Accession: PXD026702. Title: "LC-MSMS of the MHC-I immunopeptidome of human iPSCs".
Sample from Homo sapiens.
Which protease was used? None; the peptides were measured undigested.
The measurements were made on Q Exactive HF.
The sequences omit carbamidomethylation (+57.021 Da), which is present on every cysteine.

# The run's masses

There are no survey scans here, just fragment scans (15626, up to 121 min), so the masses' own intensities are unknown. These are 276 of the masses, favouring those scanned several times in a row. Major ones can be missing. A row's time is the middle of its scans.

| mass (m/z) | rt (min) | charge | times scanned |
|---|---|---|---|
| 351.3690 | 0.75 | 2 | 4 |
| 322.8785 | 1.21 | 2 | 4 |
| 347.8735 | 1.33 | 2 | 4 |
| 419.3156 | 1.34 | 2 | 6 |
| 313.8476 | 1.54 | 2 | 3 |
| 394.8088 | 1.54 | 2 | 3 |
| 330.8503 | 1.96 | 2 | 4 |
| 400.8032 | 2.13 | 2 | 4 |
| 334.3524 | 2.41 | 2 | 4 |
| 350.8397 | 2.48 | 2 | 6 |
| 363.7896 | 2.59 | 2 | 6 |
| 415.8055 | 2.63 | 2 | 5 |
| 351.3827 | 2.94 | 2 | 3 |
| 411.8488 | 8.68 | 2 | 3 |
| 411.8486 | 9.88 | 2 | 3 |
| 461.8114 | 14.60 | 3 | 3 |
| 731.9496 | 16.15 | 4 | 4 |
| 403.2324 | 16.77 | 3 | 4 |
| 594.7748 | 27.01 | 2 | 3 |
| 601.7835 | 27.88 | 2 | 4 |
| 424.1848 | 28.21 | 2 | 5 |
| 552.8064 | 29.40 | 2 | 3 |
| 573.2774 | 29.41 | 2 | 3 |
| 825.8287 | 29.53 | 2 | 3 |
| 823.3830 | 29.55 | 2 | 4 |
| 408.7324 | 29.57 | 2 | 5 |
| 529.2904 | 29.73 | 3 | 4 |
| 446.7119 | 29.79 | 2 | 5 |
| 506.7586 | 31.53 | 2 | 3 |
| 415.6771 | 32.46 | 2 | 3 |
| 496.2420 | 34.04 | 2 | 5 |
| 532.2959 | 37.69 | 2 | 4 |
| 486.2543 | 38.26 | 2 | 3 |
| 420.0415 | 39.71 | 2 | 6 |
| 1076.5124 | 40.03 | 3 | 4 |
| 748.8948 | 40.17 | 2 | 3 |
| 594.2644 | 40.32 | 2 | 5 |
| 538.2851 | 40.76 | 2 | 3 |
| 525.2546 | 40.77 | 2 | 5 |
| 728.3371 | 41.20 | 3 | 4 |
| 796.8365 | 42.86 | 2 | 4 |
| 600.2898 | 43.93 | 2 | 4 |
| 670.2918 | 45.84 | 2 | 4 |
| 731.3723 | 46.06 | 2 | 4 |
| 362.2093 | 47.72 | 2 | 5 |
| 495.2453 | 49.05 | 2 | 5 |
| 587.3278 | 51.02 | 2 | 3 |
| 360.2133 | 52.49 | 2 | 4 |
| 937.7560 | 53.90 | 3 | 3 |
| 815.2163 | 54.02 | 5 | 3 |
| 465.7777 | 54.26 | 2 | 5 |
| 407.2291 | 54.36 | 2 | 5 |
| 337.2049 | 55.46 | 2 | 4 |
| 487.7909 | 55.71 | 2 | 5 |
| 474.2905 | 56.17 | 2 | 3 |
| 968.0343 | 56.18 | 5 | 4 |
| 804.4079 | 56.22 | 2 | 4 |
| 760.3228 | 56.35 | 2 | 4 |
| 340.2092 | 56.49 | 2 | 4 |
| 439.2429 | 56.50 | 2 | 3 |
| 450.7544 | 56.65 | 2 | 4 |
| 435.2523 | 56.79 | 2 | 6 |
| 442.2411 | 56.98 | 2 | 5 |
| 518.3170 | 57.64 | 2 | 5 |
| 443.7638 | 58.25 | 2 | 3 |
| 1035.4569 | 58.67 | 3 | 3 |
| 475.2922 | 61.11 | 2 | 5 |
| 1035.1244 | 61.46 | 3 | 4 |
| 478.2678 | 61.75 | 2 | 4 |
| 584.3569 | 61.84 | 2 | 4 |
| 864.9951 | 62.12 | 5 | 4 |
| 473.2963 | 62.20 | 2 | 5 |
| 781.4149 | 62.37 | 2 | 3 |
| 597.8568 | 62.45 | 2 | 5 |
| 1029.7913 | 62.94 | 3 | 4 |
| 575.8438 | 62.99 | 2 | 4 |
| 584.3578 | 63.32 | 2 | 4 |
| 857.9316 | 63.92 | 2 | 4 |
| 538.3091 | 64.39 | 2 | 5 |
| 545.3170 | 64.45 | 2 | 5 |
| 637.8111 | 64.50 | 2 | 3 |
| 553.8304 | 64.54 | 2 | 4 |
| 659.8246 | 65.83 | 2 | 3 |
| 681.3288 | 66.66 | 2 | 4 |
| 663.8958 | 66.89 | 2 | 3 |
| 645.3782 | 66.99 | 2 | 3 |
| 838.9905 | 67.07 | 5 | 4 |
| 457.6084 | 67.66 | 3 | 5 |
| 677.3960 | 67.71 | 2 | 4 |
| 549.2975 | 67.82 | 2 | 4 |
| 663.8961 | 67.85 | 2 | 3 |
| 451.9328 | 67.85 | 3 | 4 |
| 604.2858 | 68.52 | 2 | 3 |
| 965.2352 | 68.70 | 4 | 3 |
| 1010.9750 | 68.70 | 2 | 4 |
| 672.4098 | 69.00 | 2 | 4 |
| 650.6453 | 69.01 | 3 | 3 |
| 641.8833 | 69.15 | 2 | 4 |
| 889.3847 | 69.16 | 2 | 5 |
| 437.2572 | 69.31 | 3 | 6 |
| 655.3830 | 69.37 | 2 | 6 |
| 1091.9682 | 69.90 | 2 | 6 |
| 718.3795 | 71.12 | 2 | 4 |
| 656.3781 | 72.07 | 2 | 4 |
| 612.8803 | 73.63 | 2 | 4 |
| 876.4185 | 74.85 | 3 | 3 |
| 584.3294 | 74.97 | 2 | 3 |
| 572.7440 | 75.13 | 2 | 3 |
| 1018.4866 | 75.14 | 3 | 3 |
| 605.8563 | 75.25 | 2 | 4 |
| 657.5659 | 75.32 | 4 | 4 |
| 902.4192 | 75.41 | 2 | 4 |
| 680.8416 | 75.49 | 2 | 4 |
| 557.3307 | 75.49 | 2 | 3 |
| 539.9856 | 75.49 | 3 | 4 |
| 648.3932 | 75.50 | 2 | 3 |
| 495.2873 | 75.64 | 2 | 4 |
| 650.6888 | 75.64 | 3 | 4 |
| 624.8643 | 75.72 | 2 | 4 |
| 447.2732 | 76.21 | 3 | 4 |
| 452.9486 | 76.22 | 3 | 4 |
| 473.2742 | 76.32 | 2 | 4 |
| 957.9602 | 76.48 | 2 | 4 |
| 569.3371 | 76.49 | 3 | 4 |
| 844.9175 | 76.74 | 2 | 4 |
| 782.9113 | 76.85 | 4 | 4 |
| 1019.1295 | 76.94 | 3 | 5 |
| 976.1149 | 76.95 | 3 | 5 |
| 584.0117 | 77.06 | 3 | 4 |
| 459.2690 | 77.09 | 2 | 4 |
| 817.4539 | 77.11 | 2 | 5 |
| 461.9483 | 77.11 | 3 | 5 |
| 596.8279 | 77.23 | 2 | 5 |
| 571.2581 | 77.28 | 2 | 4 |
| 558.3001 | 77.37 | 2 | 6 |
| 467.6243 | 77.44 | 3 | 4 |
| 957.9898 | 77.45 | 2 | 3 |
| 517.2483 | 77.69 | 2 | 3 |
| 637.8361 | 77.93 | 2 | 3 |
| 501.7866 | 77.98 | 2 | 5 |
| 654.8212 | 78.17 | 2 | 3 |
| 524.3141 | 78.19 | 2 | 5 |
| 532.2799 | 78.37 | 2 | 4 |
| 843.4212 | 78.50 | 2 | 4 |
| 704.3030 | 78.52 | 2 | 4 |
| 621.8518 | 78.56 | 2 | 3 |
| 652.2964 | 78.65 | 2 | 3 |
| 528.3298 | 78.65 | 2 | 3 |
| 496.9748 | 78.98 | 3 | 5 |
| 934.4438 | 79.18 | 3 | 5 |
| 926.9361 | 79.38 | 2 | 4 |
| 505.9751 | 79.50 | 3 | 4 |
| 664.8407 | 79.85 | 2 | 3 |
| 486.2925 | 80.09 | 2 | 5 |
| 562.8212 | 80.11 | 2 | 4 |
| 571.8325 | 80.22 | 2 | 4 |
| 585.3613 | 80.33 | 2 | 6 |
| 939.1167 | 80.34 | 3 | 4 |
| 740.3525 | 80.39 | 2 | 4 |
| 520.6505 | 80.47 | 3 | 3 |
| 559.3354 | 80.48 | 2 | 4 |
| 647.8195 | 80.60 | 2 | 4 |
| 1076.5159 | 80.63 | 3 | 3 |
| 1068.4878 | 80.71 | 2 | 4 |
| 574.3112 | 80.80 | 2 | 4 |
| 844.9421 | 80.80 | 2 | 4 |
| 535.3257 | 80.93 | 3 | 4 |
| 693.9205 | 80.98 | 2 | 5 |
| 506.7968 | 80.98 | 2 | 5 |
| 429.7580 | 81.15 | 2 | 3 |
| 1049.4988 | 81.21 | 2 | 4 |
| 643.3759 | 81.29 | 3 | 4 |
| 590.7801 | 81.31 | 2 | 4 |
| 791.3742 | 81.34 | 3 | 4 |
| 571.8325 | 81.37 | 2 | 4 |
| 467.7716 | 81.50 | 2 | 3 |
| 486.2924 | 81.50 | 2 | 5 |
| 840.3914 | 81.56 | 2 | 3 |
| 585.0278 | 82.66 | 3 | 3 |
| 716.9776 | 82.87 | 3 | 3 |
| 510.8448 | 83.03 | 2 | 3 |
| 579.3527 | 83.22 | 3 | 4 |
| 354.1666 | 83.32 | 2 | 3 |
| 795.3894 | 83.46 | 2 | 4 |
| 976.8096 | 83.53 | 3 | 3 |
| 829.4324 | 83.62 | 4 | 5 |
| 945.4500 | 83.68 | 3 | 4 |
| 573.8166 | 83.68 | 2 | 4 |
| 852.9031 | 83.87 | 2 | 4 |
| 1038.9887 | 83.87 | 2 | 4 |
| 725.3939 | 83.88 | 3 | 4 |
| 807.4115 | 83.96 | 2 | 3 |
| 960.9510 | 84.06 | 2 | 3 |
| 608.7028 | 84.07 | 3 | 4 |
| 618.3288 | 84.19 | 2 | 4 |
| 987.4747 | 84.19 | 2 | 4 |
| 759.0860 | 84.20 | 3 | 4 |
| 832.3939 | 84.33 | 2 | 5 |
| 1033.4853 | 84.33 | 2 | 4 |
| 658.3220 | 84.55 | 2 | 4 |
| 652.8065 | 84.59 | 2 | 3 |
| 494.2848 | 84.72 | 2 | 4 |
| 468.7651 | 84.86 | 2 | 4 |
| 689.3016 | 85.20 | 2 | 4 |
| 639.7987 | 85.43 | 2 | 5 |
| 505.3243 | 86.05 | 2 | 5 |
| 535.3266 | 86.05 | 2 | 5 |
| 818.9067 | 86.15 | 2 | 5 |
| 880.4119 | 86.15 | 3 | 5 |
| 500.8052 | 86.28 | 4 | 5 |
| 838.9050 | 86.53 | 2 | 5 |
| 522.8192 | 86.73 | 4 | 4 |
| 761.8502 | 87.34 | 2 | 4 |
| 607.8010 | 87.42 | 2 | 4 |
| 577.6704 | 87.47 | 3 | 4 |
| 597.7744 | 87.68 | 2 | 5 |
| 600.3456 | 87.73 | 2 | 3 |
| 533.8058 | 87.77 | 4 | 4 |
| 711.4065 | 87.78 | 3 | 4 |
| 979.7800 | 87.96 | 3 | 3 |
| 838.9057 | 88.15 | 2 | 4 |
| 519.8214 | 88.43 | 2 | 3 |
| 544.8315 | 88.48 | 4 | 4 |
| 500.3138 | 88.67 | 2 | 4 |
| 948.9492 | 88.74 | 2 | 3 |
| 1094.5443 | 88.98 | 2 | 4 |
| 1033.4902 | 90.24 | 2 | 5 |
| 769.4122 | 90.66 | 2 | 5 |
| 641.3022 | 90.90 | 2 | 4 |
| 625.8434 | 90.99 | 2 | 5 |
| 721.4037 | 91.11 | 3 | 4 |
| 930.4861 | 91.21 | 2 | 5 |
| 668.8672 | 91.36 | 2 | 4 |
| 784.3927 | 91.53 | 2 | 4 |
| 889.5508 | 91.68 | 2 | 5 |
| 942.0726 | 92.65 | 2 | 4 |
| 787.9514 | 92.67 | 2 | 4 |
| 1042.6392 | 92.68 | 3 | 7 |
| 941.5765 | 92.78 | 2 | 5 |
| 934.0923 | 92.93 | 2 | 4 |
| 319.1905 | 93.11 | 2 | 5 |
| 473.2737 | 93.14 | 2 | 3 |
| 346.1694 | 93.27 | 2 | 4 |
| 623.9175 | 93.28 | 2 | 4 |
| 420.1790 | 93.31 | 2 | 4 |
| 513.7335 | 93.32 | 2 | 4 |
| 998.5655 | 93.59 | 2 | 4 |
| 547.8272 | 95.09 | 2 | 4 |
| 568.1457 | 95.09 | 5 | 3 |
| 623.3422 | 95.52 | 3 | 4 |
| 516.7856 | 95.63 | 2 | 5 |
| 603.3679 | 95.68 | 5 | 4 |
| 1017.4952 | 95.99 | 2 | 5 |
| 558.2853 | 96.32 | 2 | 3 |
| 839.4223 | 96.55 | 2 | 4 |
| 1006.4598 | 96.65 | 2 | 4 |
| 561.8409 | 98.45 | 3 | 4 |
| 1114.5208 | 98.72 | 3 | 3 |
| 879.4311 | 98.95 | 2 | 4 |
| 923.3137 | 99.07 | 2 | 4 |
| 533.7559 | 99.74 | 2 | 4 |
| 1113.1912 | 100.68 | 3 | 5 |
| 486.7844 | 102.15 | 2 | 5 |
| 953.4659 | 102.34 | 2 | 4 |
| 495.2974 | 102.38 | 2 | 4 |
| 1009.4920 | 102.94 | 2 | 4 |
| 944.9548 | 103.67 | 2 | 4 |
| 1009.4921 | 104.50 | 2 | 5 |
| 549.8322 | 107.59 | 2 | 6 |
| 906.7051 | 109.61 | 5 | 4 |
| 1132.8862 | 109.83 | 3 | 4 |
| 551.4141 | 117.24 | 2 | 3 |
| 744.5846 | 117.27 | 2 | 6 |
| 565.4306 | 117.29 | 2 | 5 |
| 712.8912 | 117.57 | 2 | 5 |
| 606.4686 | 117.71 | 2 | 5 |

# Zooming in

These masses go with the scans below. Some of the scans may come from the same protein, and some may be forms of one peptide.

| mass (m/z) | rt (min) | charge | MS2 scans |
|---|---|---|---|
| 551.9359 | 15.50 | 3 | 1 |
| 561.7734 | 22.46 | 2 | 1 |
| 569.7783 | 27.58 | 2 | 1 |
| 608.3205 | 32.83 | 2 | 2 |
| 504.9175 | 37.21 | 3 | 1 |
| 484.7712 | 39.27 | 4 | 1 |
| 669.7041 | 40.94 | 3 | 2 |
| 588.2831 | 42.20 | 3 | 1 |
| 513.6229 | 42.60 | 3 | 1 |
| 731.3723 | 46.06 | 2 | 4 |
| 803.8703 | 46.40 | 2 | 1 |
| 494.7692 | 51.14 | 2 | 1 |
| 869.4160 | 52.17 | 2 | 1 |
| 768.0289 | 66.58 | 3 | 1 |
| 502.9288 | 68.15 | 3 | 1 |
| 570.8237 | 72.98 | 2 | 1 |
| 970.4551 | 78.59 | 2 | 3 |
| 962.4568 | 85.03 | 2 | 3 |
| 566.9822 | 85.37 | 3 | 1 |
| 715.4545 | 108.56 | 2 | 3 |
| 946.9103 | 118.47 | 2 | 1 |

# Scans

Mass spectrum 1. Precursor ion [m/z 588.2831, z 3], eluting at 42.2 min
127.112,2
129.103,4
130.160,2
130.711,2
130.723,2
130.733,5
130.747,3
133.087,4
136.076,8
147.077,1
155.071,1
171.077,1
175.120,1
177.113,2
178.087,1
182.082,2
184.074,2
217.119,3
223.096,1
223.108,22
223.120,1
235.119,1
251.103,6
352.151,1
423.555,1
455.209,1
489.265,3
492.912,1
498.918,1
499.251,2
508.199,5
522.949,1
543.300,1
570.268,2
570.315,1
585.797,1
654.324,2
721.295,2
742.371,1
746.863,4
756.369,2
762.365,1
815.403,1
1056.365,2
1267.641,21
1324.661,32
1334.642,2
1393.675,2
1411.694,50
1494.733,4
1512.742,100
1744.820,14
Matched peaks: 175.120 = y1, 585.797 = y11(2+), 1267.641 = y12, 1324.661 = y13, 1411.694 = y14, 1512.742 = y15, 251.103 = b2, 352.151 = b3, 654.324 = y13-NH3(2+), 1393.675 = y14-H2O, 1494.733 = y15-H2O, 223.108 = a2, 136.076 = imm Y
Sequence: SYTSGPGSRISSSSFSR - 90%
From: Keratin, type II cytoskeletal 8 (KRT8, P05787) (or a close relative)

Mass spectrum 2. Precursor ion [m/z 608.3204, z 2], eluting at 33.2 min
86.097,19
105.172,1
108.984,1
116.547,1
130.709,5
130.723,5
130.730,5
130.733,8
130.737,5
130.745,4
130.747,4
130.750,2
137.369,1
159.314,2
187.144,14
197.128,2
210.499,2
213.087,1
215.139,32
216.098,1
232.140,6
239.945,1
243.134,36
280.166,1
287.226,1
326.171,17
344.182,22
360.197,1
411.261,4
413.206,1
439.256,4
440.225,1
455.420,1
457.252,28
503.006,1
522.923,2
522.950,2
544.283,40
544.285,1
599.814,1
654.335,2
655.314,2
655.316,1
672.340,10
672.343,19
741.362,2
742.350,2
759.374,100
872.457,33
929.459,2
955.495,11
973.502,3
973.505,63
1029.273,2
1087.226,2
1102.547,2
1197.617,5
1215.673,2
Matched peaks: 232.140 = y2, 360.197 = y3, 457.252 = y4, 544.283 = y5, 872.457 = y8, 973.505 = y9, 1102.547 = y10, 243.134 = b2, 344.182 = b3, 440.225 = y4-NH3, 655.316 = y6-NH3, 741.362 = y7-H2O, 955.495 = y9-H2O, 326.171 = b3-H2O, 439.256 = b4-H2O, 215.139 = a2, 216.098 = internal SQ, 86.097 = imm L/I
Sequence: LETLSQSPQGR - 99%
From: Poly(rC)-binding protein 1 (PCBP1, Q15365)

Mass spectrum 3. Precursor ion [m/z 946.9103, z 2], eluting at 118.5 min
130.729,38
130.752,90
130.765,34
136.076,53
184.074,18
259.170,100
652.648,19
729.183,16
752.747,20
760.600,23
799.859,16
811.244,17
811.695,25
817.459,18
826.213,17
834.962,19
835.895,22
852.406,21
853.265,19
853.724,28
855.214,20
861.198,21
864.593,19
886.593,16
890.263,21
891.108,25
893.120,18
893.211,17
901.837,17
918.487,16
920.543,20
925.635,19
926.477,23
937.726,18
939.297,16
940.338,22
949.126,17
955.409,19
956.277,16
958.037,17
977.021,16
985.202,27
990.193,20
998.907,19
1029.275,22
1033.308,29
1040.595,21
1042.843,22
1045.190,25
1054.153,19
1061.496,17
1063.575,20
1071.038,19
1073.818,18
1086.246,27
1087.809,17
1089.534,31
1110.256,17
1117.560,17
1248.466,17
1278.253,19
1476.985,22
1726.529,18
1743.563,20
Matched peaks: none
Sequence: not identified

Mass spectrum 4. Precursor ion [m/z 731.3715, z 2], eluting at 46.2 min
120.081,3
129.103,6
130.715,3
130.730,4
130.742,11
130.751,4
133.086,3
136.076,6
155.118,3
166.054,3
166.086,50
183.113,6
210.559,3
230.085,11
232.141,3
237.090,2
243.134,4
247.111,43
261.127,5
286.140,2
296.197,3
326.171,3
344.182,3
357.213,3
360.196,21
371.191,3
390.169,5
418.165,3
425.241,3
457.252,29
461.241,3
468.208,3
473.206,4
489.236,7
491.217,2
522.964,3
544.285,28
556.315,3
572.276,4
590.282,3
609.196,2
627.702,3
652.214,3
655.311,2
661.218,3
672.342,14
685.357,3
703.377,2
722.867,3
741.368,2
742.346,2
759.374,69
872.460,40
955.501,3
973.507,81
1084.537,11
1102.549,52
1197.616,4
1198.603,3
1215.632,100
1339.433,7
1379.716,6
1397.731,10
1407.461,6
Compared with scan 2, the neutral mass is about 246.10 Da heavier. The peaks in common include that scan's y2, y4, y5, y8 and y9. Moved by the same mass: scan 2's b2 to 489.236 (b4 here), b3 to 590.282 (b5 here).
Matched peaks: 232.141 = y2, 457.252 = y4, 544.285 = y5, 672.342 = y6, 759.374 = y7, 872.460 = y8, 973.507 = y9, 1215.632 = y11, 247.111 = b2, 360.196 = b3, 489.236 = b4, 590.282 = b5, 703.377 = b6, 1102.549 = b10, 655.311 = y6-NH3, 741.368 = y7-H2O, 742.346 = y7-NH3, 955.501 = y9-H2O, 1197.616 = y11-H2O, 1198.603 = y11-NH3, 183.113 = b2-CH4SO, 296.197 = b3-CH4SO, 425.241 = b4-CH4SO, 572.276 = b5-H2O, 685.357 = b6-H2O, 1084.537 = b10-H2O, 461.241 = a4, 243.134 = internal LE, 261.127 = internal M[Oxidation]L, 326.171 = internal LET-H2O, 344.182 = internal LET, 390.169 = internal M[Oxidation]LE, 491.217 = internal M[Oxidation]LET
Sequence: VM[Oxidation]LETLSQSPQGR - 99%
From: Poly(rC)-binding protein 1 (PCBP1, Q15365)

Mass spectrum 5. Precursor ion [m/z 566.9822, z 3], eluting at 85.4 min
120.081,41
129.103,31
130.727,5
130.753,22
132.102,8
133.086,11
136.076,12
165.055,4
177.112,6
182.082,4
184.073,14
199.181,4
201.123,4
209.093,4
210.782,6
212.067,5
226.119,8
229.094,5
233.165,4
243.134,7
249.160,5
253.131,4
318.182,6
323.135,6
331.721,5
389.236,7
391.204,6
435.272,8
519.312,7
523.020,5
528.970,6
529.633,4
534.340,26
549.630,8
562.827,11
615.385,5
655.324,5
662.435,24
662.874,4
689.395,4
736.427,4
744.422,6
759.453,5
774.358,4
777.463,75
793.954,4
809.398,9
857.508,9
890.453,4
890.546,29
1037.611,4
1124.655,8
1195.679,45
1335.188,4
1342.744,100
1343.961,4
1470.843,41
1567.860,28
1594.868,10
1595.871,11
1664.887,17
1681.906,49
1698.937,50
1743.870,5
Matched peaks: 132.102 = y1, 435.272 = y3, 534.340 = y4, 662.435 = y5, 331.721 = y5(2+), 777.463 = y6, 389.236 = y6(2+), 890.546 = y7, 1037.611 = y8, 519.312 = y8(2+), 1124.655 = y9, 562.827 = y9(2+), 1195.679 = y10, 1342.744 = y11, 1470.843 = y12, 528.970 = y13(3+), 229.094 = b2, 809.398 = b7, 759.453 = y6-H2O, 662.874 = y11-H2O(2+), 212.067 = b2-NH3, 1698.937 = precursor, 120.081 = imm F
Sequence: NNKFASFIDKVRFL - 99%
From: Keratin, type II cytoskeletal 8 (KRT8, P05787) (or a close relative)

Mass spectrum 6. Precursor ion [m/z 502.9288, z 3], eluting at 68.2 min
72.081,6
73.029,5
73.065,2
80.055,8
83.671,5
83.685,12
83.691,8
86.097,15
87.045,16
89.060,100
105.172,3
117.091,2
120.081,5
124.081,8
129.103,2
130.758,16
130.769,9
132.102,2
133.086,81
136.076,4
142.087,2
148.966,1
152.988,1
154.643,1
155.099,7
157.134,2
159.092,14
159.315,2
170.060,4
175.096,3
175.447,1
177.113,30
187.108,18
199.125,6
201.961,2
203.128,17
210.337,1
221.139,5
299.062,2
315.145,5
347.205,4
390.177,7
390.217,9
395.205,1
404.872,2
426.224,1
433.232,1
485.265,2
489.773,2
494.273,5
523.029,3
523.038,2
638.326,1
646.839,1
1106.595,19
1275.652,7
Matched peaks: 395.205 = y3, 494.273 = y4, 347.205 = y6(2+), 433.232 = y8(2+), 489.773 = y9(2+), 1106.595 = y11, 646.839 = y12(2+), 1275.652 = y12-NH3, 638.326 = y12-NH3(2+), 187.108 = a2, 72.081 = imm V, 86.097 = imm L/I, 136.076 = imm Y, 159.092 = imm W
Sequence: DVWGAIGDAKVGRY - 99%
From: PDZ domain-containing protein GIPC1 (GIPC1, O14908)

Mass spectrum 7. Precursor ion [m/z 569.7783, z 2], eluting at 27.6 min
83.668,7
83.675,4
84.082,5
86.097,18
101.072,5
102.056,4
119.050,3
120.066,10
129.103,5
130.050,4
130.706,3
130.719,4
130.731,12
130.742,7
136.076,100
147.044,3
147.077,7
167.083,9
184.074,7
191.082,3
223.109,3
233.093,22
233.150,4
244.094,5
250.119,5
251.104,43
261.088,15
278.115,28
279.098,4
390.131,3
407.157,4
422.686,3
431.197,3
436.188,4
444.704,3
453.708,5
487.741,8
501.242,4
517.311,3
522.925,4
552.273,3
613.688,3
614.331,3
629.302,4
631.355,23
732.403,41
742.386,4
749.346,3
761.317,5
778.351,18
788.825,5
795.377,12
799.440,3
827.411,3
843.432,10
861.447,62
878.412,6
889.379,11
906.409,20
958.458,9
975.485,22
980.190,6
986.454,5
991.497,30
Matched peaks: 120.066 = y1, 233.150 = y2, 517.311 = y4, 631.355 = y5, 732.403 = y6, 861.447 = y7, 975.485 = y8, 278.115 = b2, 407.157 = b3, 778.351 = b6, 906.409 = b7, 453.708 = b7(2+), 102.056 = y1-H2O, 614.331 = y5-NH3, 843.432 = y7-H2O, 958.458 = y8-NH3, 261.088 = b2-NH3, 390.131 = b3-NH3, 761.317 = b6-NH3, 889.379 = b7-NH3, 444.704 = b7-H2O(2+), 501.242 = b8-H2O(2+), 250.119 = a2, 878.412 = a7, 244.094 = internal NE, 86.097 = imm L/I, 101.072 = imm Q, 136.076 = imm Y
Sequence: YNETNRQLT - 99%
From: Protein prune homolog 2 (PRUNE2, Q8WUY3)

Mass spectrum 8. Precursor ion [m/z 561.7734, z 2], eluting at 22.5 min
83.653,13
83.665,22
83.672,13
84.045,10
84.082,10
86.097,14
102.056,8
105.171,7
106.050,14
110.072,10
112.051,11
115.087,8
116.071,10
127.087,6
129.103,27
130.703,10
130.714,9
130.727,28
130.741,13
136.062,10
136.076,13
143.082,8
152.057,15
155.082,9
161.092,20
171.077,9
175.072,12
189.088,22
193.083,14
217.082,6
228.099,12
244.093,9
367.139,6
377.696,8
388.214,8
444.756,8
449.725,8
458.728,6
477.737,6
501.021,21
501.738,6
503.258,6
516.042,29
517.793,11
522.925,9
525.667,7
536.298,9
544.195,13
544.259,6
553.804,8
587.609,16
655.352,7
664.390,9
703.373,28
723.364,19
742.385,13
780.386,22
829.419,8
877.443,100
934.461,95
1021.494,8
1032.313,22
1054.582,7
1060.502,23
Matched peaks: 106.050 = y1, 193.083 = y2, 723.364 = y7, 780.386 = y8, 877.443 = y9, 934.461 = y10, 1021.494 = y11, 189.088 = b2, 175.072 = y2-H2O, 458.728 = y10-H2O(2+), 171.077 = b2-H2O, 228.099 = b3-H2O, 161.092 = a2, 86.097 = imm L/I
Sequence: TSGPGSRISSSS - 99%
From: Keratin, type II cytoskeletal 8 (KRT8, P05787) (or a close relative)

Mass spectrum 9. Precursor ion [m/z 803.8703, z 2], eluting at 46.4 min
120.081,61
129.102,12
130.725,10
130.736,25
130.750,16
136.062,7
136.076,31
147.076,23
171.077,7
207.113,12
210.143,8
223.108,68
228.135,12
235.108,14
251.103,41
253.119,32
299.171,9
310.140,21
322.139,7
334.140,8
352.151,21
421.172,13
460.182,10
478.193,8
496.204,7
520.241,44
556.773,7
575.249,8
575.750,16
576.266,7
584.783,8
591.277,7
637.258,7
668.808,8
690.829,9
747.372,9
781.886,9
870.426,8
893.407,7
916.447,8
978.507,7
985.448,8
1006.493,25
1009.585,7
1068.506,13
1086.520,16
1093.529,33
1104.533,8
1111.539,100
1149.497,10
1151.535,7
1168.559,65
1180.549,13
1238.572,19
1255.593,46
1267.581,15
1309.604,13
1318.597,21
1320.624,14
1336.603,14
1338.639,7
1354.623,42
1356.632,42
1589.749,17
Compared with scan 1, this peptide measures about 156.10 Da lighter. Shared peaks include that scan's b2 and b3. Shifted by that mass: scan 1's y12 to 1111.539 (y11 here), y13 to 1168.559 (y12 here), y14 to 1255.593 (y13 here), y15 to 1356.632 (y14 here).
Matched peaks: 253.119 = y2, 870.426 = y8, 1111.539 = y11, 1168.559 = y12, 584.783 = y12(2+), 1255.593 = y13, 1356.632 = y14, 251.103 = b2, 352.151 = b3, 496.204 = b5, 893.407 = b9, 1006.493 = b10, 1093.529 = b11, 1180.549 = b12, 1267.581 = b13, 1354.623 = b14, 235.108 = y2-H2O, 322.139 = y3-H2O, 1151.535 = y12-NH3, 576.266 = y12-NH3(2+), 1238.572 = y13-NH3, 1338.639 = y14-H2O, 334.140 = b3-H2O, 421.172 = b4-H2O, 478.193 = b5-H2O, 575.249 = b6-H2O, 1336.603 = b14-H2O, 668.808 = b14-H2O(2+), 223.108 = a2, 978.507 = a10, 120.081 = imm F, 136.076 = imm Y
Sequence: SYTSGPGSRISSSSFS - 99%
From: Keratin, type II cytoskeletal 8 (KRT8, P05787) (or a close relative)

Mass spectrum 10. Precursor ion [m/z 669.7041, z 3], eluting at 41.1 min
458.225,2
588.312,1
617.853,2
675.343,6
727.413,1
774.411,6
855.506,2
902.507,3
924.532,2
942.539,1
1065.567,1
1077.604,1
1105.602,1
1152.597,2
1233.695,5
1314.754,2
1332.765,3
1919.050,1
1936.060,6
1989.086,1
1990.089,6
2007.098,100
Matched peaks: 588.312 = y6, 675.343 = y7, 774.411 = y8, 902.507 = y9, 1065.567 = y10, 1152.597 = y11, 727.413 = b6, 855.506 = b7, 942.539 = b8, 1105.602 = b9, 1233.695 = b10, 1332.765 = b11, 924.532 = b8-H2O, 1314.754 = b11-H2O, 1077.604 = a9, 2007.098 = precursor
Sequence: [Acetyl]-SIRVTQKSYKVSTSGPRA - 90%
From: Keratin, type II cytoskeletal 8 (KRT8, P05787) (or a close relative)

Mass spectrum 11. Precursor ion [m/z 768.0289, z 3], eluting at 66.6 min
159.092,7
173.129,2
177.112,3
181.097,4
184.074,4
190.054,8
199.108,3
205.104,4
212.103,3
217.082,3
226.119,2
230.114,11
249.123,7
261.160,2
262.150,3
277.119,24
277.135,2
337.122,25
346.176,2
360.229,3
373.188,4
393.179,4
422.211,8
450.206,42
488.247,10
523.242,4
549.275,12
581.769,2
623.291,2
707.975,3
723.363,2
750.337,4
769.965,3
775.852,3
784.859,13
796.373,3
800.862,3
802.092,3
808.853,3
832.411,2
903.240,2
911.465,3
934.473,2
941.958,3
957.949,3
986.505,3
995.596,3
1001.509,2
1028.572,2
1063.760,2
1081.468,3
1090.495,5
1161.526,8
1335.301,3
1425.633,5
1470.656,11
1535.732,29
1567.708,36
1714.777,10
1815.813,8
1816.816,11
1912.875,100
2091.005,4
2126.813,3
Matched peaks: 262.150 = y2, 488.247 = y4, 1470.656 = y14, 1567.708 = y15, 1714.777 = y16, 1815.813 = y17, 1912.875 = y18, 277.119 = b2, 986.505 = b9, 775.852 = y15-NH3(2+), 911.465 = b8-H2O, 249.123 = a2, 181.097 = internal PT-H2O, 199.108 = internal PT, 217.082 = internal ES, 226.119 = internal PGA, 346.176 = internal PTF, 1816.816 = y17 13C
Sequence: FEIPTFPPGAQADDGRDPESR - 90%
From: E3 ubiquitin-protein ligase RNF126 (RNF126, Q9BV68)

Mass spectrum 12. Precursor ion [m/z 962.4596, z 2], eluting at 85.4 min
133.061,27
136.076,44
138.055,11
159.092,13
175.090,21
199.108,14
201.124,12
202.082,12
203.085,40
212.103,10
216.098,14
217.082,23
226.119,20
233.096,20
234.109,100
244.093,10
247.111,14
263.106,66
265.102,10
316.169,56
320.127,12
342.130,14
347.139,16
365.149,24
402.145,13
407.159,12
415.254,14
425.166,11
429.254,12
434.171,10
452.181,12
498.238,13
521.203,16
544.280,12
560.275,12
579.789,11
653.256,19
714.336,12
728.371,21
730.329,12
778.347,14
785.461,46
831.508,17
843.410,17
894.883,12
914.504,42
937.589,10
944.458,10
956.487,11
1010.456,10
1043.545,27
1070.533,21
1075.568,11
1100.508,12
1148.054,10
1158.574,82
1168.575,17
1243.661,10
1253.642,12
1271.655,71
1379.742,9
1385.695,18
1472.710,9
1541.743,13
Matched peaks: 133.061 = y1, 234.109 = y2, 365.149 = y3, 452.181 = y4, 653.256 = y6, 203.085 = b2, 316.169 = b3, 429.254 = b4, 544.280 = b5, 785.461 = b7, 914.504 = b8, 1043.545 = b9, 1158.574 = b10, 579.789 = b10(2+), 1271.655 = b11, 1385.695 = b12, 216.098 = y2-H2O, 217.082 = y2-NH3, 347.139 = y3-H2O, 434.171 = y4-H2O, 521.203 = y5-H2O, 1253.642 = b11-H2O, 1541.743 = b14-H2O, 175.090 = a2, 1243.661 = a11, 202.082 = internal NS, 233.096 = internal MT, 320.127 = internal SMT, 407.159 = internal SSMT
Sequence: AMIIDKLEEDINSSMTN - 99%
From: Poly(rC)-binding protein 1 (PCBP1, Q15365)

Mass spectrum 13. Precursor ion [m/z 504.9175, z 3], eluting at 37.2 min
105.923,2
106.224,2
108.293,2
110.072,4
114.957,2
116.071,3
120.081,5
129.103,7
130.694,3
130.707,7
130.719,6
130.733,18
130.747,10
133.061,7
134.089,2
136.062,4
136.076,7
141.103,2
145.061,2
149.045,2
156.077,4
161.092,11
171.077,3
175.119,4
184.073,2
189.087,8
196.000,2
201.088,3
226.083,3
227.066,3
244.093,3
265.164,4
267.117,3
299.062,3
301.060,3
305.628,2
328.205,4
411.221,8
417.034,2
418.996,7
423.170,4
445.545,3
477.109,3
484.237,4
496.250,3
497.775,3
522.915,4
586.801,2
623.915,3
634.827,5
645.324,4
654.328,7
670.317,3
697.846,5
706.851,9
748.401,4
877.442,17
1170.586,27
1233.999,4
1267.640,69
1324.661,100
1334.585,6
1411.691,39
Relative to scan 1, this peptide measures about 250.10 Da lighter. The peaks in common include scan 1's y1, y12, y13 and y14.
Matched peaks: 175.119 = y1, 496.250 = y4, 670.317 = y6, 1170.586 = y11, 1267.640 = y12, 1324.661 = y13, 1411.691 = y14, 189.087 = b2, 654.328 = y13-NH3(2+), 171.077 = b2-H2O, 161.092 = a2, 145.061 = internal SG, 120.081 = imm F
Sequence: TSGPGSRISSSSFSR - 99%
From: Keratin, type II cytoskeletal 8 (KRT8, P05787) (or a close relative)

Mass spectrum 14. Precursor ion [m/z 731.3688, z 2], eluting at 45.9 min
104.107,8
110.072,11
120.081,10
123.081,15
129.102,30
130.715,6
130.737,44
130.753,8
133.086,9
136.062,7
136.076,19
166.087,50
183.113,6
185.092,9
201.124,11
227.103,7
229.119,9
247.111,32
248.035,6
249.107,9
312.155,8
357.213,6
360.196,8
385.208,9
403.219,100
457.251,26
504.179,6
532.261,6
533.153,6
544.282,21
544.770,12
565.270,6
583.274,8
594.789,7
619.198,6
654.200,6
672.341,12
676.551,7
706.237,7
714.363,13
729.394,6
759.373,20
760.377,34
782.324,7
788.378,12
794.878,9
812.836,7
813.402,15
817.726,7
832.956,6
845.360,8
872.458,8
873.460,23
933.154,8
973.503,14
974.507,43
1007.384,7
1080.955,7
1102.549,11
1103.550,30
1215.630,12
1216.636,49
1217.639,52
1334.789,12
The same precursor as scan 4 and at about the same time. The peaks in common include scan 4's b10, y4, y5, y6, y7, y8, y9 and y11.
Matched peaks: 457.251 = y4, 544.282 = y5, 672.341 = y6, 759.373 = y7, 872.458 = y8, 973.503 = y9, 1215.630 = y11, 247.111 = b2, 360.196 = b3, 1102.549 = b10, 183.113 = b2-CH4SO
Sequence: VM[Oxidation]LETLSQSPQGR - 99%
From: Poly(rC)-binding protein 1 (PCBP1, Q15365)

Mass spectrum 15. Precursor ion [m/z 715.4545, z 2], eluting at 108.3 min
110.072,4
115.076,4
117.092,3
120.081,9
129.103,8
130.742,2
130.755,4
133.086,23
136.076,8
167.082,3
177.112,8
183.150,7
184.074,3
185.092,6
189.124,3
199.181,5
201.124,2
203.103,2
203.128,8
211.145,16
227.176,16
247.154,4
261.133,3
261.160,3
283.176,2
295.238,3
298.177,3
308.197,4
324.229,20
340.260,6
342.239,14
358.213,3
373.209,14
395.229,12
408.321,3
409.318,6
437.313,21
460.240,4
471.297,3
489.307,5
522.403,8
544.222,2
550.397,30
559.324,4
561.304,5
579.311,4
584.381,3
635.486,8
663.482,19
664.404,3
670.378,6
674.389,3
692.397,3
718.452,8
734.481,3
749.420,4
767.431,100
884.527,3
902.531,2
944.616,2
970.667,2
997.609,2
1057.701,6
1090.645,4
Matched peaks: 189.124 = y2, 373.209 = y4, 460.240 = y5, 670.378 = y7, 767.431 = y8, 1090.645 = y11, 227.176 = b2, 340.260 = b3, 437.313 = b4, 550.397 = b5, 663.482 = b6, 970.667 = b9, 1057.701 = b10, 749.420 = y8-H2O, 199.181 = a2, 409.318 = a4, 522.403 = a5, 635.486 = a6, 167.082 = internal SP-H2O, 183.150 = internal LP-CO, 185.092 = internal SP, 201.124 = internal LS, 211.145 = internal LP, 298.177 = internal PLS, 308.197 = internal LPP, 324.229 = internal LLP, 395.229 = internal PPLS, 579.311 = internal PPLSPS
Sequence: LLLPLLPPLSPSLG - 99%
From: Insulin-like growth factor-binding protein-like 1 (IGFBPL1, Q8WX77)

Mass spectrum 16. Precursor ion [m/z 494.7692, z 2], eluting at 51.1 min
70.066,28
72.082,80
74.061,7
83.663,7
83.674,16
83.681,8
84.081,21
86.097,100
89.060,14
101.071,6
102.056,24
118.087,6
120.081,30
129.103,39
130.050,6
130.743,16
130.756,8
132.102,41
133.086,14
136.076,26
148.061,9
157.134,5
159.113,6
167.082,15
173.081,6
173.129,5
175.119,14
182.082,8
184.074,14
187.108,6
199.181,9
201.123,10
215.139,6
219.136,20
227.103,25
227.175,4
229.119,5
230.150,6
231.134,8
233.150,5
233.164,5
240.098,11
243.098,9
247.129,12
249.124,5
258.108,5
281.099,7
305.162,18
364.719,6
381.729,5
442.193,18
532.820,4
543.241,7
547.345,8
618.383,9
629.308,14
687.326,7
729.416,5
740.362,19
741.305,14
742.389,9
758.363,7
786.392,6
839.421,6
Matched peaks: 132.102 = y1, 547.345 = y5, 618.383 = y6, 243.098 = b2, 442.193 = b4, 543.241 = b5, 758.363 = b7, 215.139 = y4-NH3(2+), 729.416 = y7-NH3, 364.719 = y7-H2O(2+), 740.362 = b7-H2O, 839.421 = b8-H2O, 72.082 = imm V, 74.061 = imm T, 84.081 = imm K-NH3, 86.097 = imm L/I, 101.071 = imm Q, 102.056 = imm E
Sequence: [Acetyl]-AEQATKSVL - 99%
From: Low molecular weight phosphotyrosine protein phosphatase (ACP1, P24666)

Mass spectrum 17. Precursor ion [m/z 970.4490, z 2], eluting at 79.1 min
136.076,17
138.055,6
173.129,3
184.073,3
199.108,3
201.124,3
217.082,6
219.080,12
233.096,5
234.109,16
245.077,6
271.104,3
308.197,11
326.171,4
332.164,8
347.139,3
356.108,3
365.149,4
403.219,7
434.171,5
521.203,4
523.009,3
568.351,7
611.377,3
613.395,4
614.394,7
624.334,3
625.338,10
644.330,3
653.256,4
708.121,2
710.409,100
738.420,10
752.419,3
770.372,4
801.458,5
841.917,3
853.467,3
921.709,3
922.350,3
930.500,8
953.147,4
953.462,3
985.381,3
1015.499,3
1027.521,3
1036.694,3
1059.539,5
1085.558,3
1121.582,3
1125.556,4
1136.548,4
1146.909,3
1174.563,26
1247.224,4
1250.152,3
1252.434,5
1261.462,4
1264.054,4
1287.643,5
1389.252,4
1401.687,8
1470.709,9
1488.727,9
Compared with scan 12, this peptide measures about 15.98 Da heavier. The peaks in common include scan 12's y2, y3 and y6. Moved by the same mass: that scan's b7 to 801.458, b8 to 930.500, b9 to 1059.539, b10 to 1174.563, b11 to 1287.643.
Matched peaks: 234.109 = y2, 365.149 = y3, 653.256 = y6, 219.080 = b2, 332.164 = b3, 801.458 = b7, 930.500 = b8, 1059.539 = b9, 1174.563 = b10, 1287.643 = b11, 644.330 = b11(2+), 1401.687 = b12, 1488.727 = b13, 217.082 = y2-NH3, 347.139 = y3-H2O, 434.171 = y4-H2O, 521.203 = y5-H2O, 1470.709 = b13-H2O
Sequence: AM[Oxidation]IIDKLEEDINSSMTN - 99%
From: Poly(rC)-binding protein 1 (PCBP1, Q15365)

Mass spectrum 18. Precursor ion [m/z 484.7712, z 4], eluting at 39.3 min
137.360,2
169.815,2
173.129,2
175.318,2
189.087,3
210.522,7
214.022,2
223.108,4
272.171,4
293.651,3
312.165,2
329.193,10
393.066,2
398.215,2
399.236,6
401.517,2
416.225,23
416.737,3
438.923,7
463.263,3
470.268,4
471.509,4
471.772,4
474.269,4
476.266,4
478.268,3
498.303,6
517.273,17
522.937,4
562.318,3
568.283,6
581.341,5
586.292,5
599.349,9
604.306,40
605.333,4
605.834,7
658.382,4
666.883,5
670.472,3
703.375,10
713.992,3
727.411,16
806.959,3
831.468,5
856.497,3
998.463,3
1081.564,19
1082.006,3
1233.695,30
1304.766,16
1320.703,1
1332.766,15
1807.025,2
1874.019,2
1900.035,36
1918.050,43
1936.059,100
Against scan 10, this peptide measures about 71.03 Da lighter. The peaks in common include scan 10's b6, b10 and b11. Shifted by that mass: that scan's y6 to 517.273 (y5 here), y7 to 604.306 (y6 here), y8 to 703.375 (y7 here), y9 to 831.468 (y8 here), y11 to 1081.564 (y10 here).
Matched peaks: 272.171 = y2, 329.193 = y3, 416.225 = y4, 517.273 = y5, 604.306 = y6, 703.375 = y7, 831.468 = y8, 1081.564 = y10, 605.333 = y11(2+), 1807.025 = y16, 399.236 = b3, 498.303 = b4, 599.349 = b5, 727.411 = b6, 471.772 = b8(2+), 1233.695 = b10, 1332.766 = b11, 666.883 = b11(2+), 312.165 = y3-NH3, 398.215 = y4-H2O, 586.292 = y6-H2O, 293.651 = y6-H2O(2+), 1320.703 = y12-NH3, 581.341 = b5-H2O, 463.263 = b8-NH3(2+), 1304.766 = a11, 1936.059 = precursor, 189.087 = internal ST, 478.268 = internal SYKV
Sequence: [Acetyl]-SIRVTQKSYKVSTSGPR - 99%
From: Keratin, type II cytoskeletal 8 (KRT8, P05787) (or a close relative)

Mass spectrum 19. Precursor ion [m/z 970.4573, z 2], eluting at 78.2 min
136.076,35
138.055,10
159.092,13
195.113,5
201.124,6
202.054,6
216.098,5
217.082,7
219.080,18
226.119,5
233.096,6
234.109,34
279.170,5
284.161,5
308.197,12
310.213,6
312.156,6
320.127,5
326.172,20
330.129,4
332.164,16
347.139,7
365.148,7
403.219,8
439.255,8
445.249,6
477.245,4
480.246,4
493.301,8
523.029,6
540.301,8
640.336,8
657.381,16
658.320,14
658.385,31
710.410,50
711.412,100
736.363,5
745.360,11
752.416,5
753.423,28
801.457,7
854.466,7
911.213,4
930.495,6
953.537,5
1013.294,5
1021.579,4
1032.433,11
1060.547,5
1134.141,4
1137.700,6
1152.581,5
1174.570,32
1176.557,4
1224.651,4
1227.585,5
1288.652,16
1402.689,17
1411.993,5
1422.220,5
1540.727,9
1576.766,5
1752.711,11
Same precursor as scan 17. The peaks in common include scan 17's b2, b3, b7, b8, b10, y2 and y3.
Matched peaks: 234.109 = y2, 365.148 = y3, 219.080 = b2, 332.164 = b3, 445.249 = b4, 801.457 = b7, 930.495 = b8, 1174.570 = b10, 216.098 = y2-H2O, 217.082 = y2-NH3, 347.139 = y3-H2O, 320.127 = internal SMT
Sequence: AM[Oxidation]IIDKLEEDINSSMTN - 99%
From: Poly(rC)-binding protein 1 (PCBP1, Q15365)

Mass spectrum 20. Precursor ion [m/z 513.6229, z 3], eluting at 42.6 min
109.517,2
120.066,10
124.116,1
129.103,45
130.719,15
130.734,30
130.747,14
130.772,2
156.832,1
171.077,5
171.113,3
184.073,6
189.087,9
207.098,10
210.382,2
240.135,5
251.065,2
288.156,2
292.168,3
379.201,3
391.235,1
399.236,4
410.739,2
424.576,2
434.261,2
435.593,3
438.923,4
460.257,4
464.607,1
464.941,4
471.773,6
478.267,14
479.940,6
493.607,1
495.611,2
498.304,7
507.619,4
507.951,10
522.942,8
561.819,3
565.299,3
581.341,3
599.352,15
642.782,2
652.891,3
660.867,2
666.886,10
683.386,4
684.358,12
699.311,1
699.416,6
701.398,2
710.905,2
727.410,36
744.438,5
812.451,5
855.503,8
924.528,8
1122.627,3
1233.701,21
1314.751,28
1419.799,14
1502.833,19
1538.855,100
Relative to scan 18, this peptide measures about 397.21 Da lighter. Recurring here: that scan's b3, b4, b5, b6, b8(2+), b10 and b11(2+). Shifted by that mass: that scan's y5 to 120.066 (y1 here), y6 to 207.098 (y2 here), y8 to 434.261 (y4 here), y10 to 684.358 (y6 here).
Matched peaks: 120.066 = y1, 207.098 = y2, 434.261 = y4, 684.358 = y6, 812.451 = y7, 399.236 = b3, 498.304 = b4, 599.352 = b5, 727.410 = b6, 855.503 = b7, 471.773 = b8(2+), 1233.701 = b10, 666.886 = b11(2+), 1419.799 = b12, 189.087 = y2-H2O, 288.156 = y3-H2O, 1122.627 = y10-H2O, 581.341 = b5-H2O, 924.528 = b8-H2O, 1314.751 = b11-H2O, 701.398 = b12-H2O(2+), 699.416 = a6, 507.619 = precursor-H2O(3+), 507.951 = precursor-NH3(3+), 1538.855 = precursor, 292.168 = internal YK, 379.201 = internal KSY, 391.235 = internal YKV, 478.267 = internal SYKV
Sequence: [Acetyl]-SIRVTQKSYKVST - 99%
From: Keratin, type II cytoskeletal 8 (KRT8, P05787) (or a close relative)

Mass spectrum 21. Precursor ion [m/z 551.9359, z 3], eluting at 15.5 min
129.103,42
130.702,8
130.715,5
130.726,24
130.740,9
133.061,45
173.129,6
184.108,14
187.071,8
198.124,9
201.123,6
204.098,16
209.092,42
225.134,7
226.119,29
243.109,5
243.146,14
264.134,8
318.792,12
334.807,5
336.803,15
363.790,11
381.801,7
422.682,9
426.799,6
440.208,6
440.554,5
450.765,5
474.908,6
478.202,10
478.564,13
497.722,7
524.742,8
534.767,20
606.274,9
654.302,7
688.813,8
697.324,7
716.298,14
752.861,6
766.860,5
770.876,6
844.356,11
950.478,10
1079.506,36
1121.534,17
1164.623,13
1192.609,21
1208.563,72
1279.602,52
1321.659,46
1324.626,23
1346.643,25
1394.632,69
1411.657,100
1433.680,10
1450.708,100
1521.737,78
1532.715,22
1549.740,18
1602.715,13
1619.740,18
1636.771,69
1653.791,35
Matched peaks: 133.061 = y1, 204.098 = y2, 606.274 = y10(2+), 1324.626 = y11, 1411.657 = y12, 243.146 = b2, 1192.609 = b10, 1321.659 = b11, 1450.708 = b12, 1521.737 = b13, 187.071 = y2-NH3, 497.722 = y8-NH3(2+), 654.302 = y11-NH3(2+), 1394.632 = y12-NH3, 697.324 = y12-H2O(2+), 225.134 = b2-H2O, 226.119 = b2-NH3, 1433.680 = b12-NH3, 752.861 = b13-NH3(2+), 1164.623 = a10, 1653.791 = precursor, 173.129 = internal SL-CO, 201.123 = internal SL
Sequence: NKSLAEQRQHEEAN - 99%
From: PC4 and SFRS1-interacting protein (PSIP1, O75475)

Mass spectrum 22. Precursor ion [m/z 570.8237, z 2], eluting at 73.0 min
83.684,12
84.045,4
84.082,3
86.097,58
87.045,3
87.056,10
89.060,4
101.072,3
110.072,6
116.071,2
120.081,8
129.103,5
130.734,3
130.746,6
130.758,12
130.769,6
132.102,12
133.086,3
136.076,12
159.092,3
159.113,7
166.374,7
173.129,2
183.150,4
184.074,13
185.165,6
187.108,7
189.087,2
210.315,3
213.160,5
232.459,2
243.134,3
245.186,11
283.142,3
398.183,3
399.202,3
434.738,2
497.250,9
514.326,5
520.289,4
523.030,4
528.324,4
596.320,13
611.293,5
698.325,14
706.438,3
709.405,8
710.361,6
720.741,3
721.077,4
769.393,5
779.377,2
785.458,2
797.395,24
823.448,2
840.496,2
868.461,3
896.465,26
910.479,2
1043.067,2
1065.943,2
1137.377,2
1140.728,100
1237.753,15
Matched peaks: 132.102 = y1, 245.186 = y2, 840.496 = y7, 187.108 = b2, 698.325 = b6, 797.395 = b7, 399.202 = b7(2+), 896.465 = b8, 283.142 = b3-H2O, 779.377 = b7-H2O, 159.113 = a2, 398.183 = internal PYH, 497.250 = internal PYHV, 596.320 = internal PYHVV, 709.405 = internal PYHVVI, 86.097 = imm L/I, 87.056 = imm N, 110.072 = imm H, 136.076 = imm Y
Sequence: VSNPYHVVIL - 99%
From: Lipolysis-stimulated lipoprotein receptor (LSR, Q86X29)

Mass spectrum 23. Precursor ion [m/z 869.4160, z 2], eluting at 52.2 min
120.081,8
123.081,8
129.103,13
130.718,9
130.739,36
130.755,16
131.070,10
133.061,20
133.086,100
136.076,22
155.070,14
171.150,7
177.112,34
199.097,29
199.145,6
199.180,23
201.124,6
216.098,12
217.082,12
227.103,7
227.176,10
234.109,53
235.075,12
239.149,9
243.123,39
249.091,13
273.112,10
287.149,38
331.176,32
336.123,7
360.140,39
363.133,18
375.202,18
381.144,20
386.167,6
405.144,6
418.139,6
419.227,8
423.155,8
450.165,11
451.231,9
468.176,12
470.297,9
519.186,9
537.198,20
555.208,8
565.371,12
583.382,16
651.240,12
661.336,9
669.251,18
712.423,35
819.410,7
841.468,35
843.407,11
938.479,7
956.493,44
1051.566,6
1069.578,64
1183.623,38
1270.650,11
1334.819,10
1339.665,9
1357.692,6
Matched peaks: 133.061 = y1, 234.109 = y2, 381.144 = y3, 468.176 = y4, 555.208 = y5, 669.251 = y6, 227.176 = b2, 470.297 = b4, 583.382 = b5, 712.423 = b6, 841.468 = b7, 956.493 = b8, 1069.578 = b9, 1183.623 = b10, 1270.650 = b11, 1357.692 = b12, 216.098 = y2-H2O, 217.082 = y2-NH3, 363.133 = y3-H2O, 450.165 = y4-H2O, 537.198 = y5-H2O, 651.240 = y6-H2O, 565.371 = b5-H2O, 938.479 = b8-H2O, 1051.566 = b9-H2O, 1339.665 = b12-H2O, 199.180 = a2, 235.075 = internal SM[Oxidation], 249.091 = internal M[Oxidation]T, 336.123 = internal SM[Oxidation]T, 423.155 = internal SSM[Oxidation]T
Sequence: IIDKLEEDINSSM[Oxidation]TN - 99%
From: Poly(rC)-binding protein 1 (PCBP1, Q15365)

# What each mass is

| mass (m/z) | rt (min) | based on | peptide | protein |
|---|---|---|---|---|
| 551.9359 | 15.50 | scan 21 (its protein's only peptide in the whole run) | NKSLAEQRQHEEAN | PSIP1 (rests on one peptide) |
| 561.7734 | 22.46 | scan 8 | TSGPGSRISSSS | KRT8 (or a close relative) |
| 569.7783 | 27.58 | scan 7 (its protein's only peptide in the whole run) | YNETNRQLT | PRUNE2 (rests on one peptide) |
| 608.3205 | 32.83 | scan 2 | LETLSQSPQGR | PCBP1 |
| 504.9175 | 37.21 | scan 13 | TSGPGSRISSSSFSR | KRT8 (or a close relative) |
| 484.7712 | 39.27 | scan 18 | [Acetyl]-SIRVTQKSYKVSTSGPR | KRT8 (or a close relative) |
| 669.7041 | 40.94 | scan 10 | [Acetyl]-SIRVTQKSYKVSTSGPRA | KRT8 (or a close relative) |
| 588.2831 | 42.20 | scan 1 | SYTSGPGSRISSSSFSR | KRT8 (or a close relative) |
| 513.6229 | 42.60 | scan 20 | [Acetyl]-SIRVTQKSYKVST | KRT8 (or a close relative) |
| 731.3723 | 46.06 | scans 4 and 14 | VM[Oxidation]LETLSQSPQGR | PCBP1 |
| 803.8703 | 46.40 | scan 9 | SYTSGPGSRISSSSFS | KRT8 (or a close relative) |
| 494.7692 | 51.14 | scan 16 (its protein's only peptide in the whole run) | [Acetyl]-AEQATKSVL | ACP1 (rests on one peptide) |
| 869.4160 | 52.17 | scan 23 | IIDKLEEDINSSM[Oxidation]TN | PCBP1 |
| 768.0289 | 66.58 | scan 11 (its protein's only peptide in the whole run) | FEIPTFPPGAQADDGRDPESR | RNF126 (rests on one peptide) |
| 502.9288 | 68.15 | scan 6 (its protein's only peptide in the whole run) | DVWGAIGDAKVGRY | GIPC1 (rests on one peptide) |
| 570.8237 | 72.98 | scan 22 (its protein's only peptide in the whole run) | VSNPYHVVIL | LSR (rests on one peptide) |
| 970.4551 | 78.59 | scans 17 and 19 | AM[Oxidation]IIDKLEEDINSSMTN | PCBP1 |
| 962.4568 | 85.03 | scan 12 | AMIIDKLEEDINSSMTN | PCBP1 |
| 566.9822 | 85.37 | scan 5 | NNKFASFIDKVRFL | KRT8 (or a close relative) |
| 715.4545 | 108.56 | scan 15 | LLLPLLPPLSPSLG | IGFBPL1 |
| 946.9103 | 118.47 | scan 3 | unknown | - |

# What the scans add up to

- Scans 1, 5, 8, 9, 10, 13, 18 and 20: 8 peptides of Keratin, type II cytoskeletal 8 (KRT8, P05787). These scans cover residues 2-19, 24-40 and 99-112 of its 483 residues. 1 of the peptides could also come from a close relative.
- Scans 2, 4, 12, 14, 17, 19 and 23: 4 peptides of Poly(rC)-binding protein 1 (PCBP1, Q15365). These scans cover residues 73-89 and 165-177 of its 356 residues.